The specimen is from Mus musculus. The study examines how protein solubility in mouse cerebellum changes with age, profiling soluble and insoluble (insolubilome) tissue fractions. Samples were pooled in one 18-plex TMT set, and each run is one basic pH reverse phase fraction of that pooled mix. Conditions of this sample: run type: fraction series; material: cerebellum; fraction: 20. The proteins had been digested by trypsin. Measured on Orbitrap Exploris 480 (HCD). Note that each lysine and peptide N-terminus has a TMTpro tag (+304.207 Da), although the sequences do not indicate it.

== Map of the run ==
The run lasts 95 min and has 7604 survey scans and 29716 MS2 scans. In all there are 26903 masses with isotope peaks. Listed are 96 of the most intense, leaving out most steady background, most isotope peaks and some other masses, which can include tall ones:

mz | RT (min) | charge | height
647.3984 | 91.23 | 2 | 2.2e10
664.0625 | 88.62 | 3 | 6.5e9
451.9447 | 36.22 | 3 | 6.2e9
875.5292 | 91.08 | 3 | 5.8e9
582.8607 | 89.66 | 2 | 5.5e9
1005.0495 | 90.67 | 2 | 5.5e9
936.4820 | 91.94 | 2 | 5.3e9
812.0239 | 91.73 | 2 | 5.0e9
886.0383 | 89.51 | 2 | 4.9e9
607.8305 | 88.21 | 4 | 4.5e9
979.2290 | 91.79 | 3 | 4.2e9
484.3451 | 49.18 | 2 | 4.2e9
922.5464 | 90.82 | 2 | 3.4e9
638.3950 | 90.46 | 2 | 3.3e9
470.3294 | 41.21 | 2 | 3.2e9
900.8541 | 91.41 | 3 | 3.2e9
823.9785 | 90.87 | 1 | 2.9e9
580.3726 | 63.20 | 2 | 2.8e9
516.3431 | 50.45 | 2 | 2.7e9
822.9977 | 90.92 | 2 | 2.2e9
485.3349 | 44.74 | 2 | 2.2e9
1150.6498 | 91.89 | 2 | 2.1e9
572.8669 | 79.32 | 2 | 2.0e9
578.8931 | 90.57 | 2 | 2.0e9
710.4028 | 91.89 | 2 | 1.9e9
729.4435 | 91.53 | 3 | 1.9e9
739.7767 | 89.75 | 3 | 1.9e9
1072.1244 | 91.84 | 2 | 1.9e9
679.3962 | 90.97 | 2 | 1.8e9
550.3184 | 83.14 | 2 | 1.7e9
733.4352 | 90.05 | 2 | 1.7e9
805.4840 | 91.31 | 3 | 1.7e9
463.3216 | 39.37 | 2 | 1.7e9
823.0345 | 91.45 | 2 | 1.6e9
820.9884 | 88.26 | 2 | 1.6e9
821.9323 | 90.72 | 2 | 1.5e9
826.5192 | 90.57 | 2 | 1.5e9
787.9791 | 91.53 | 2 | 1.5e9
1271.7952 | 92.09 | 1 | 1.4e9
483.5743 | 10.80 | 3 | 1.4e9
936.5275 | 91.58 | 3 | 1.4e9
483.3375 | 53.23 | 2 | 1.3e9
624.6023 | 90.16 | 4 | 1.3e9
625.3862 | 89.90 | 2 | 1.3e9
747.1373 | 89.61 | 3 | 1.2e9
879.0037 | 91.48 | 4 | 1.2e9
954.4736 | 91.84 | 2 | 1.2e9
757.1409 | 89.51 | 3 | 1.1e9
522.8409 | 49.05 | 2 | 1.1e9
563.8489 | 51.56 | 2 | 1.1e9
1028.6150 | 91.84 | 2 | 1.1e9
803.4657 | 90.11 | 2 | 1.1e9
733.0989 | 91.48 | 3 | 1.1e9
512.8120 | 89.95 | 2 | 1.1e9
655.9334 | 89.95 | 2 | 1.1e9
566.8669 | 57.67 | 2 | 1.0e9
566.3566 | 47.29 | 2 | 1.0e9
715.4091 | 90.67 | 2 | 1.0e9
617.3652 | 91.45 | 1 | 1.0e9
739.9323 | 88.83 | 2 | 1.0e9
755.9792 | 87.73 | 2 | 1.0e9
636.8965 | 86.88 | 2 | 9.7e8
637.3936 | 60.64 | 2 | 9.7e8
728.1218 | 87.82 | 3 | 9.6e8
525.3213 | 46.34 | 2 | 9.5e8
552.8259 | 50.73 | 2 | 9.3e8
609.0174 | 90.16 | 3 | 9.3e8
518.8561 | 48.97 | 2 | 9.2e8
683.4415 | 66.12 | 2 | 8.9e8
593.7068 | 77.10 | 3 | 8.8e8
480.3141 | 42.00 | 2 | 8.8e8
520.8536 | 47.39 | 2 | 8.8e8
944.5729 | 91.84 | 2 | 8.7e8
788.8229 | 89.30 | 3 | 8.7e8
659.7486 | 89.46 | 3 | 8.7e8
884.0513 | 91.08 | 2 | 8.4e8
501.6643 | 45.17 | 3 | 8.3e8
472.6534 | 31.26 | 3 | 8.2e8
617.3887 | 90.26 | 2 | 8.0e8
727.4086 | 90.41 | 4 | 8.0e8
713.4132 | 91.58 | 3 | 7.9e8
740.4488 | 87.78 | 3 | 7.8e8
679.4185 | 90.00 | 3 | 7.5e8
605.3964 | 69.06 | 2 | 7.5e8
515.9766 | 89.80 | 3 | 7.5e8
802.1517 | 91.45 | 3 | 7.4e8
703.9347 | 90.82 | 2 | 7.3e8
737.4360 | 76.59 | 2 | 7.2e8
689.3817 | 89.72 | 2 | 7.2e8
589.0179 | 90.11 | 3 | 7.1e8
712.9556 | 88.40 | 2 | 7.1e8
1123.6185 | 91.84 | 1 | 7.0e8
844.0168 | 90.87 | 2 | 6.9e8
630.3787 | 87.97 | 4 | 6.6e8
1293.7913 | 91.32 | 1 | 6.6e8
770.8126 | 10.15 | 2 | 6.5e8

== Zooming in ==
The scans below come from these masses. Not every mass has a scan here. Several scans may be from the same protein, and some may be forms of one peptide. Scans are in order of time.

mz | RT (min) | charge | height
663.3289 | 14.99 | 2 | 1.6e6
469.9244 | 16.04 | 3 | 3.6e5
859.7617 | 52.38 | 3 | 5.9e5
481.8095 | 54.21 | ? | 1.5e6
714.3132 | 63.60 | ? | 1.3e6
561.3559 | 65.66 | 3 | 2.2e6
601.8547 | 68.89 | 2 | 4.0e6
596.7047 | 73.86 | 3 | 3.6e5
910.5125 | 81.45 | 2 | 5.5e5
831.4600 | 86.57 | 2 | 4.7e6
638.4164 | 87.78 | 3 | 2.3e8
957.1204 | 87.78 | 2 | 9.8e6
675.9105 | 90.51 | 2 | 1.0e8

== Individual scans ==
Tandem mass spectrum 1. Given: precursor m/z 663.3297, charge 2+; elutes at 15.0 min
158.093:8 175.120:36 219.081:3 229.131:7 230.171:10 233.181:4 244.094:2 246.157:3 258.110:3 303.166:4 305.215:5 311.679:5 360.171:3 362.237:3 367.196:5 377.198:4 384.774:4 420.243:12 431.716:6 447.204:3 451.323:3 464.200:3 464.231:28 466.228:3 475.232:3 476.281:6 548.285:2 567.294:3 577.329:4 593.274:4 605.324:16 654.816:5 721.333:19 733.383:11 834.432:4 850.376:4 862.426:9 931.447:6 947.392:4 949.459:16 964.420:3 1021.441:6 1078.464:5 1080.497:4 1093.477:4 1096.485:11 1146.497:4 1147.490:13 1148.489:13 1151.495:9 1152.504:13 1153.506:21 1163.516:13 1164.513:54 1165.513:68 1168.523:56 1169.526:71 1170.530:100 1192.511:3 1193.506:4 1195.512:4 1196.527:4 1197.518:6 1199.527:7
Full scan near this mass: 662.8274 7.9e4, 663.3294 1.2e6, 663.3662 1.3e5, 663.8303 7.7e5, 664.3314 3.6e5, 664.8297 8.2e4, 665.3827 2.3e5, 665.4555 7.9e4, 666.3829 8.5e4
Fragment assignments: y1 = 175.120 | y2 = 246.157 | y3 = 377.198 | y4 = 464.231 | y5 = 593.274 | y6 = 721.333 | y7 = 850.376 | y8 = 964.420 | b1 = 362.237 | b2 = 476.281 | b3 = 605.324 | b4 = 733.383 | b5 = 862.426 | b6 = 949.459 | b7 = 1080.497 | y1-NH3 = 158.093 | y2-NH3 = 229.131 | y3-NH3 = 360.171 | y4-NH3 = 447.204 | y8-NH3 = 947.392 | b6-H2O = 931.447 | a3 = 577.329 | a5 = 834.432 | p-NH3 2+ = 654.816 | whole tag = 305.215
Possible peptides: {"GNEQESMAR": 0.99}

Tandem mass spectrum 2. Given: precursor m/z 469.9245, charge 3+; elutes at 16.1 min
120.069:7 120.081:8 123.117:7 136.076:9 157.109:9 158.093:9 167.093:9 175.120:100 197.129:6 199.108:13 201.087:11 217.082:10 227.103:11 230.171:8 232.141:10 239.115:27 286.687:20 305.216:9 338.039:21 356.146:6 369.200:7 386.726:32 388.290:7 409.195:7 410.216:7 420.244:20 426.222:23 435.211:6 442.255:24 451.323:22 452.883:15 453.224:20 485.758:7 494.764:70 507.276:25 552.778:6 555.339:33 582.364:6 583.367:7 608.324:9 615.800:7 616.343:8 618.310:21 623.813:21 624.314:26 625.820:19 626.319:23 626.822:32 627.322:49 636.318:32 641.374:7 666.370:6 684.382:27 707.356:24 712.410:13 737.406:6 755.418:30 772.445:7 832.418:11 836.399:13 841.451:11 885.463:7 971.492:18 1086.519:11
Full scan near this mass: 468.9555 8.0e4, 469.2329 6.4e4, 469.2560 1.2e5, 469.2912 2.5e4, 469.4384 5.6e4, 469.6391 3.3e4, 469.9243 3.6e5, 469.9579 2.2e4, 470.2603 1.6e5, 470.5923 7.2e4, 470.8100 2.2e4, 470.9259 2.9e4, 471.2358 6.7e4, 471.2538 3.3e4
Fragment assignments: y1 = 175.120 | y4 2+ = 286.687 | y6 = 772.445 | y6 2+ = 386.726 | y8 2+ = 494.764 | b1 = 420.244 | b2 = 507.276 | b3 = 636.318 | b4 = 707.356 | b5 = 836.399 | y1-H2O = 157.109 | y1-NH3 = 158.093 | y3-NH3 = 442.255 | y4-NH3 = 555.339 | y5-NH3 = 684.382 | y6-NH3 = 755.418 | y8-NH3 = 971.492 | y8-H2O 2+ = 485.758 | b3-H2O = 618.310 | a3 = 608.324 | int(EA) = 201.087 | int(SE) = 217.082 | whole tag = 305.216
Possible peptides: {"DSEAELQRR": 0.99}

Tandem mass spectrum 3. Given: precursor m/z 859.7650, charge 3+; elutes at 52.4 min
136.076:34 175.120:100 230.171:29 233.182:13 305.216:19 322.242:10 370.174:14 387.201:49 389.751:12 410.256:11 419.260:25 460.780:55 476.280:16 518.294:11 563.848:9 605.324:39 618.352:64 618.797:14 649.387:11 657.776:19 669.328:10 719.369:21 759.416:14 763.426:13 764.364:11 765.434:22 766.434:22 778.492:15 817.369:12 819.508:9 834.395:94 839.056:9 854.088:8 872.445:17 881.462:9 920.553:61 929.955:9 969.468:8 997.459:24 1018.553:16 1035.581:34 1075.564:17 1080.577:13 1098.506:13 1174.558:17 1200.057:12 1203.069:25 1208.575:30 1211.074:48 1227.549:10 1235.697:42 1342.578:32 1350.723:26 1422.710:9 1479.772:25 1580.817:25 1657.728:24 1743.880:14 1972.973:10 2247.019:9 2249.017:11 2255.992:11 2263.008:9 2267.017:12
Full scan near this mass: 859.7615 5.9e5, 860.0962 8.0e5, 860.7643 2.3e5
Fragment assignments: y1 = 175.120 | y3 = 387.201 | y4 = 819.508 | y4 2+ = 410.256 | y5 = 920.553 | y5 2+ = 460.780 | y6 = 1035.581 | y6 2+ = 518.294 | y8 = 1235.697 | y8 2+ = 618.352 | y9 = 1350.723 | y10 = 1479.772 | y11 = 1580.817 | y12 = 1743.880 | y12 2+ = 872.445 | y13 2+ = 929.955 | b1 = 419.260 | b2 = 476.280 | b3 = 605.324 | b4 = 719.369 | b5 = 834.395 | b6 = 997.459 | b7 = 1098.506 | b8 = 1227.549 | b9 = 1342.578 | b12 = 1657.728 | y3-NH3 = 370.174 | y6-NH3 = 1018.553 | b5-NH3 = 817.369 | a6 = 969.468 | p-NH3 3+ = 854.088 | int(DTK) = 649.387 | Y immonium = 136.076 | whole tag = 305.216
Possible peptides: {"NGENDYTEDTVDTKPDR": 0.99}

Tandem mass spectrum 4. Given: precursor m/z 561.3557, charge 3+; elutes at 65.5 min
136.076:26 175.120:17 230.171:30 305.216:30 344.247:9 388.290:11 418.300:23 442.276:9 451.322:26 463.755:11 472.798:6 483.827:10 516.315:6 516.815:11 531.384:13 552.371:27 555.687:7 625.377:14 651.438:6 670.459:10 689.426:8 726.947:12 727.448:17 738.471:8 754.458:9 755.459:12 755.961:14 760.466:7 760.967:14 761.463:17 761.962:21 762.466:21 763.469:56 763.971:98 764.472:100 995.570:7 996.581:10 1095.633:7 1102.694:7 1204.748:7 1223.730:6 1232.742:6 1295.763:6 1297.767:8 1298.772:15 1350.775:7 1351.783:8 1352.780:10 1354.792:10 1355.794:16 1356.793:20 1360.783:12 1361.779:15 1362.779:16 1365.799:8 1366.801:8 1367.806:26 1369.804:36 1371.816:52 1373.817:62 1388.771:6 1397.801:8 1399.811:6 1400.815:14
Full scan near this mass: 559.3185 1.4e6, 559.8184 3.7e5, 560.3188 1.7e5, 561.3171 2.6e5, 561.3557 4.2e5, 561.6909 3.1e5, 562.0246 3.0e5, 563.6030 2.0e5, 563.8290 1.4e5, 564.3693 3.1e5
Fragment assignments: y1 = 451.322 | y2 = 552.371 | y3 = 651.438 | y4 = 738.471 | y6 = 995.570 | b1 = 418.300 | b2 = 531.384 | b3 2+ = 344.247 | b5 2+ = 472.798 | b6 2+ = 516.315 | b3-NH3 = 670.459 | whole tag = 305.216
Possible peptides: {"LLRQESVTK": 0.90}

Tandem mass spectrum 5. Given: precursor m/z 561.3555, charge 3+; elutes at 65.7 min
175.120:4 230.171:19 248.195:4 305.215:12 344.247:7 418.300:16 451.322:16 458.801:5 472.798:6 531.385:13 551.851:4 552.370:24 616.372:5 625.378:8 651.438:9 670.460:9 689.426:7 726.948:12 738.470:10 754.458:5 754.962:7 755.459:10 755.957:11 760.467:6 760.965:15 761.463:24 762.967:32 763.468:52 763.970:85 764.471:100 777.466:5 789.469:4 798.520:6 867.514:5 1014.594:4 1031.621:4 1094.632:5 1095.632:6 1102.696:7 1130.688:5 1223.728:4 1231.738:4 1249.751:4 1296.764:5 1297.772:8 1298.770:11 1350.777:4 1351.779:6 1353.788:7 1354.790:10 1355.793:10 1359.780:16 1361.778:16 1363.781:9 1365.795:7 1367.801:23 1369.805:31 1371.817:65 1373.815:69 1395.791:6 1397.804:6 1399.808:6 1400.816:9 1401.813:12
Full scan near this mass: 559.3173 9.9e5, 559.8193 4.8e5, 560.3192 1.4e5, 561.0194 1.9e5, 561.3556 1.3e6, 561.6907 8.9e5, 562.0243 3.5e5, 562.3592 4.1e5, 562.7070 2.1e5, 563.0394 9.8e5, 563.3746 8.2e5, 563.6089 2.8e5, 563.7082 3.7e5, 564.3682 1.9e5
Same precursor as scan 4 and at about the same time. Recurring here: that scan's b1, b2, b3 2+, b5 2+, y1, y2, y3 and y4.
Fragment assignments: y1 = 451.322 | y2 = 552.370 | y3 = 651.438 | y4 = 738.470 | y5 = 867.514 | b1 = 418.300 | b2 = 531.385 | b3 2+ = 344.247 | b5 2+ = 472.798 | b6 = 1031.621 | b7 = 1130.688 | b8 = 1231.738 | b8 2+ = 616.372 | b3-NH3 = 670.460 | b4-NH3 = 798.520 | b6-NH3 = 1014.594 | a7 = 1102.696 | whole tag = 305.215
Possible peptides: {"LLRQESVTK": 0.99}

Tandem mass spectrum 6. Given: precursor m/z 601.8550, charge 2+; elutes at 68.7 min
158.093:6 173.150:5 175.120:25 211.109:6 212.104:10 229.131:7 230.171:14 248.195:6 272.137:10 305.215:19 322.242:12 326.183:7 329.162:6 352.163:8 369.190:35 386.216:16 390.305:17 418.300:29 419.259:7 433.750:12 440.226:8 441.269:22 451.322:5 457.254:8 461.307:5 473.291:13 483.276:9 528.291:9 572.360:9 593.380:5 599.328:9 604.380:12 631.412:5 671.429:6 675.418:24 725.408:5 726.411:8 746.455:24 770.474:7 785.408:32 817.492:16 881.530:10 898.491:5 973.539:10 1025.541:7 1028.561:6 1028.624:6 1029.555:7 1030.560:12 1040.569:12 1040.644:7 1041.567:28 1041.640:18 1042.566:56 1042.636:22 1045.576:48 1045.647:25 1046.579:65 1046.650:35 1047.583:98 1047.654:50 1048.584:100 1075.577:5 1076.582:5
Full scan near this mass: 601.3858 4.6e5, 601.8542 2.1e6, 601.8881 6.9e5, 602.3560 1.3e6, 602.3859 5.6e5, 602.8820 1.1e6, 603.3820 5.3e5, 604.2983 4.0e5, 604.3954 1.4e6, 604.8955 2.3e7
Fragment assignments: y1 = 175.120 | y3 = 386.216 | y4 = 457.254 | y4 2+ = 229.131 | y5 = 528.291 | y6 = 599.328 | y7 = 785.408 | b1 = 418.300 | b2 = 604.380 | b3 = 675.418 | b4 = 746.455 | b5 = 817.492 | y1-NH3 = 158.093 | y2-NH3 = 272.137 | y3-NH3 = 369.190 | y4-NH3 = 440.226 | a1 = 390.305 | int(WAA) = 329.162 | whole tag = 305.215
Possible peptides: {"IWAAAPNR": 0.99}

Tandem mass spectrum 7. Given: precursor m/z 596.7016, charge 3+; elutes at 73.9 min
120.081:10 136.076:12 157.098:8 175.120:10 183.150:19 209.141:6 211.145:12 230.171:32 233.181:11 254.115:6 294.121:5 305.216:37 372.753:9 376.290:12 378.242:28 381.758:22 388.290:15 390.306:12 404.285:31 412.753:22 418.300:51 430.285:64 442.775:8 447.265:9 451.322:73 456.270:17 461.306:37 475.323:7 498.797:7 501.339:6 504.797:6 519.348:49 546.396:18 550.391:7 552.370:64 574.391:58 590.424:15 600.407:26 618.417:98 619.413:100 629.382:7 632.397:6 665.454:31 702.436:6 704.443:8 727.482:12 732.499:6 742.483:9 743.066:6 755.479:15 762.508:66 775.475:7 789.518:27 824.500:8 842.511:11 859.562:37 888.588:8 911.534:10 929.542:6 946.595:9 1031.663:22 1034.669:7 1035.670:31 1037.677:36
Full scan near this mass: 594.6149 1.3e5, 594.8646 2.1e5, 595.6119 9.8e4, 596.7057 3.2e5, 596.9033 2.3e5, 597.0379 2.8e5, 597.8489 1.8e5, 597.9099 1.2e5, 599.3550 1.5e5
Fragment assignments: y1 = 451.322 | y2 = 552.370 | y3 = 665.454 | y4 = 762.508 | y4 2+ = 381.758 | y5 = 859.562 | y5 2+ = 430.285 | y6 = 946.595 | b1 = 418.300 | b2 = 519.348 | b3 = 618.417 | b4 = 755.479 | b4 2+ = 378.242 | b5 = 842.511 | b6 = 929.542 | y4-H2O 2+ = 372.753 | b2-H2O = 501.339 | b3-H2O = 600.407 | b5-H2O = 824.500 | b5-H2O 2+ = 412.753 | b6-H2O = 911.534 | b6-H2O 2+ = 456.270 | b7-H2O 2+ = 504.797 | a1 = 390.306 | a3 = 590.424 | a4 = 727.482 | int(PL-CO) = 183.150 | int(PL) = 211.145 | whole tag = 305.216
Possible peptides: {"ITVHSSPPLTK": 0.99}

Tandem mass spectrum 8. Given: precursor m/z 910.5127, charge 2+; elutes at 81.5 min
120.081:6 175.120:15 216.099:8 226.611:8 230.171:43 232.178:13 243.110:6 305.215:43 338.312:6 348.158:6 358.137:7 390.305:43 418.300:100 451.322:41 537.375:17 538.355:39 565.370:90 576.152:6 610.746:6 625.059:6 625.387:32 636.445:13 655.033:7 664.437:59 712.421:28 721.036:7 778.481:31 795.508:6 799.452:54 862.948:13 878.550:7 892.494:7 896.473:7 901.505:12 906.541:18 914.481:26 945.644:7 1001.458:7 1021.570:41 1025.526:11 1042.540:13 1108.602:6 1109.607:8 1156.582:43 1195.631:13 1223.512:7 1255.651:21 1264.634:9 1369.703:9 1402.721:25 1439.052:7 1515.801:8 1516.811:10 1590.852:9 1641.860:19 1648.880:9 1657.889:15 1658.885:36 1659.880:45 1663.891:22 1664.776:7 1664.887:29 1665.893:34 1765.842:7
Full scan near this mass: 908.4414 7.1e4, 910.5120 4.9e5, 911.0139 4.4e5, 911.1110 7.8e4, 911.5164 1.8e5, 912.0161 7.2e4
Fragment assignments: y1 = 451.322 | y2 = 538.355 | y3 = 625.387 | y4 = 712.421 | y5 = 799.452 | y6 = 914.481 | y7 = 1042.540 | y8 = 1156.582 | y9 = 1255.651 | y10 = 1402.721 | b1 = 418.300 | b2 = 565.370 | b3 = 664.437 | b4 = 778.481 | b5 = 906.541 | b6 = 1021.570 | b7 = 1108.602 | b8 = 1195.631 | b10 = 1369.703 | y6-H2O = 896.473 | a1 = 390.305 | a2 = 537.375 | a3 = 636.445 | a5 = 878.550 | p-H2O 2+ = 901.505 | int(NQ) = 243.110 | int(NQD) = 358.137 | F immonium = 120.081 | whole tag = 305.215 | b7 M+1 = 1109.607
Possible peptides: {"LFVNQDSSSSK": 0.99}

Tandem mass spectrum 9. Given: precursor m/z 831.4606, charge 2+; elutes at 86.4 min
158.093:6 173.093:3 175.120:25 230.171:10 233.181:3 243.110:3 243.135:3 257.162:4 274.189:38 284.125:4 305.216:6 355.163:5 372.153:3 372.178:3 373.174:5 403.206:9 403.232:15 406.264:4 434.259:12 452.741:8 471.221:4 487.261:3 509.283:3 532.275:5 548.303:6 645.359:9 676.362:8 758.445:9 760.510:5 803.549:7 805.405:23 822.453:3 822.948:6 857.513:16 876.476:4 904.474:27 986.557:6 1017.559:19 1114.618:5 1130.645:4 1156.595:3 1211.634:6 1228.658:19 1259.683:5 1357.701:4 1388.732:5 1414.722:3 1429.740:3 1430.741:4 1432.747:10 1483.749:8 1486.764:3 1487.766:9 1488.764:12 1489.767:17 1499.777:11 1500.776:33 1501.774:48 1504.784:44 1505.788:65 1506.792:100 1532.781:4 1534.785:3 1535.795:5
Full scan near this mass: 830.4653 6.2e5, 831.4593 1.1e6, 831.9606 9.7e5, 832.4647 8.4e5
Fragment assignments: y1 = 175.120 | y2 = 274.189 | y3 = 403.232 | y4 = 532.275 | y5 = 645.359 | y6 = 758.445 | y7 = 857.513 | y8 = 986.557 | y9 = 1114.618 | y10 = 1228.658 | b1 = 434.259 | b2 = 548.303 | b3 = 676.362 | b4 = 805.405 | b5 = 904.474 | b6 = 1017.559 | b7 = 1130.645 | b8 = 1259.683 | b9 = 1388.732 | y1-NH3 = 158.093 | y2-NH3 = 257.162 | y10-NH3 = 1211.634 | a1 = 406.264 | a5 = 876.476 | p-H2O 2+ = 822.453 | p-NH3 2+ = 822.948 | int(NQE) = 372.153 | int(LEE) = 372.178 | int(NQEV) = 471.221 | whole tag = 305.216
Possible peptides: {"ENQEVILEEVR": 0.99}

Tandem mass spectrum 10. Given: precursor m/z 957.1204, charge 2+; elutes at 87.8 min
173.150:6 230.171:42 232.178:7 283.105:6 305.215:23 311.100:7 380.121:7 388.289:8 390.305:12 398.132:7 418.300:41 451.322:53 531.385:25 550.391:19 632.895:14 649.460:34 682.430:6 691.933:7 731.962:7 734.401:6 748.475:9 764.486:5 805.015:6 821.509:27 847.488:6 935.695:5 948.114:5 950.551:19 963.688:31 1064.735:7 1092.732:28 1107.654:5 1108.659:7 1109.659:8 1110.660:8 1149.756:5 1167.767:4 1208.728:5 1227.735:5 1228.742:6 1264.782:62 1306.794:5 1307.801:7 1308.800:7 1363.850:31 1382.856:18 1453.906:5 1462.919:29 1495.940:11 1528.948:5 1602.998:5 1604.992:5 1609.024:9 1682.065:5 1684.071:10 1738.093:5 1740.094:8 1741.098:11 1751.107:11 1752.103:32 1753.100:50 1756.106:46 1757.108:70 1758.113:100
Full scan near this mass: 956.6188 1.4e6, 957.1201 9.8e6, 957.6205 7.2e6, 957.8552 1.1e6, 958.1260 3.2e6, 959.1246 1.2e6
Fragment assignments: y1 = 451.322 | y2 = 550.391 | y3 = 649.460 | y4 = 764.486 | y5 = 821.509 | y6 = 950.551 | y7 = 1382.856 | y7 2+ = 691.933 | y8 = 1495.940 | y8 2+ = 748.475 | b1 = 418.300 | b2 = 531.385 | b3 = 963.688 | b4 = 1092.732 | b5 = 1149.756 | b6 = 1264.782 | b6 2+ = 632.895 | b7 = 1363.850 | b7 2+ = 682.430 | b8 = 1462.919 | b8 2+ = 731.962 | a1 = 390.305 | a3 = 935.695 | a4 = 1064.735 | p-H2O 2+ = 948.114 | int(KEGD) = 734.401 | whole tag = 305.215
Possible peptides: {"LIKEGDVVK": 0.99}

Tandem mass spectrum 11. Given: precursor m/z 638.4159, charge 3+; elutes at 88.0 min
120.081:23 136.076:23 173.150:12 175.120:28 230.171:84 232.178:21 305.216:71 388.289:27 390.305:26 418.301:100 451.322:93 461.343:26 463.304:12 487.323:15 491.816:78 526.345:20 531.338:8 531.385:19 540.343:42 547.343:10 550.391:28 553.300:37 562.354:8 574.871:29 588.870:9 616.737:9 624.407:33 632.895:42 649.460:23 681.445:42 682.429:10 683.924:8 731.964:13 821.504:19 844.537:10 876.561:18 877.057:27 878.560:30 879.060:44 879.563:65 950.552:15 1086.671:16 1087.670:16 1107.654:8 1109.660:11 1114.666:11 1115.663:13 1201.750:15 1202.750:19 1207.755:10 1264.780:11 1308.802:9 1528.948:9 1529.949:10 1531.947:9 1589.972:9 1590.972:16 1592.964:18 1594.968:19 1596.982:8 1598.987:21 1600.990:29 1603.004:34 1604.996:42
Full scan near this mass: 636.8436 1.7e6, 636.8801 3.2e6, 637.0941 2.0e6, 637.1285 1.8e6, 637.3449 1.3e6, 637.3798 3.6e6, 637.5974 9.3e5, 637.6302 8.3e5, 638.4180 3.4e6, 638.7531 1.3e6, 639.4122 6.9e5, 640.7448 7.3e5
Same neutral mass as scan 10, in a different charge state and at about the same time. Shared peaks include that scan's b6 2+, b7 2+, b8 2+, y1, y2, y3, y5 and y6.
Fragment assignments: y1 = 451.322 | y2 = 550.391 | y3 = 649.460 | y5 = 821.504 | y6 = 950.552 | b1 = 418.301 | b2 = 531.385 | b6 = 1264.780 | b6 2+ = 632.895 | b7 2+ = 682.429 | b8 2+ = 731.964 | a1 = 390.305 | whole tag = 305.216
Possible peptides: {"LIKEGDVVK": 0.99}

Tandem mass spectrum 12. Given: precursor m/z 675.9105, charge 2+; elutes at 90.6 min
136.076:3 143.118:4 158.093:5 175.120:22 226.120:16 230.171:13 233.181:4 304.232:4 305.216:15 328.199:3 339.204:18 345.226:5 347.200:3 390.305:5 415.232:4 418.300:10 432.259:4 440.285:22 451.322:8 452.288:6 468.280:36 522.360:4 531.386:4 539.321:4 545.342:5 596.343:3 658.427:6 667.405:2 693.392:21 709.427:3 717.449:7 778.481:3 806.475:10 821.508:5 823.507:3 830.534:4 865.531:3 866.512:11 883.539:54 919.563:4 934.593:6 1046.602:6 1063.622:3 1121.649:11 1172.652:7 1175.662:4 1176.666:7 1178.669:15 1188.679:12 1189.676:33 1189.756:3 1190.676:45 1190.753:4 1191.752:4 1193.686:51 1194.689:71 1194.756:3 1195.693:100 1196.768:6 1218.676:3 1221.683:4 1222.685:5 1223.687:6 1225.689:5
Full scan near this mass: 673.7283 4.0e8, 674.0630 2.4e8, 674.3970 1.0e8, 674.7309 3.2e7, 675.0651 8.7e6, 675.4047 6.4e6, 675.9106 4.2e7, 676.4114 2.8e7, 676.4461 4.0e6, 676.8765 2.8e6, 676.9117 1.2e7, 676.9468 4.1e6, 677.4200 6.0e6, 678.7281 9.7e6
Fragment assignments: y1 = 175.120 | y3 = 345.226 | y4 = 432.259 | y5 = 545.342 | y6 = 658.427 | y8 = 883.539 | b1 = 468.280 | b3 = 693.392 | b4 = 806.475 | b5 = 919.563 | b7 = 1063.622 | y1-NH3 = 158.093 | y3-NH3 = 328.199 | y4-NH3 = 415.232 | y8-H2O = 865.531 | y8-NH3 = 866.512 | a1 = 440.285 | a4 = 778.481 | int(PQL) = 339.204 | int(PQLL) = 452.288 | int(PQLLS) = 539.321 | int(PQLLSG) = 596.343 | Y immonium = 136.076 | whole tag = 305.216
Possible peptides: {"YPQLLSGIR": 0.99}

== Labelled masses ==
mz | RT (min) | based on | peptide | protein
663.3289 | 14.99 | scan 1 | GNEQESMAR | Srp54
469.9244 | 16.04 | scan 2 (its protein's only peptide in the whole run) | DSEAELQRR | Septin7 (rests on one peptide)
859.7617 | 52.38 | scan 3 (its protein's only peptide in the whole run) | NGENDYTEDTVDTKPDR | Rc3h2 (rests on one peptide)
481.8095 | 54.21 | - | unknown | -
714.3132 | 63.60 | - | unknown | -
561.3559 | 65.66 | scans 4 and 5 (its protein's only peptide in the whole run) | LLRQESVTK | Cul5 (rests on one peptide)
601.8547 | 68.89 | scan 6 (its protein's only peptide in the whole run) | IWAAAPNR | Arap1 (rests on one peptide)
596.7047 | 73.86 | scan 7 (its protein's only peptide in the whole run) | ITVHSSPPLTK | Jmjd1c (rests on one peptide)
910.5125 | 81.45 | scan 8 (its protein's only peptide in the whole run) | LFVNQDSSSSK | Tmem67 (rests on one peptide)
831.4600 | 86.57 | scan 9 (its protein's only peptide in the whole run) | ENQEVILEEVR | Sorl1 (rests on one peptide)
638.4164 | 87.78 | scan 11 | LIKEGDVVK | Atp5f1a
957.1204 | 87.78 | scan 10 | LIKEGDVVK | Atp5f1a
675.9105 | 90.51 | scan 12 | YPQLLSGIR | Ahcy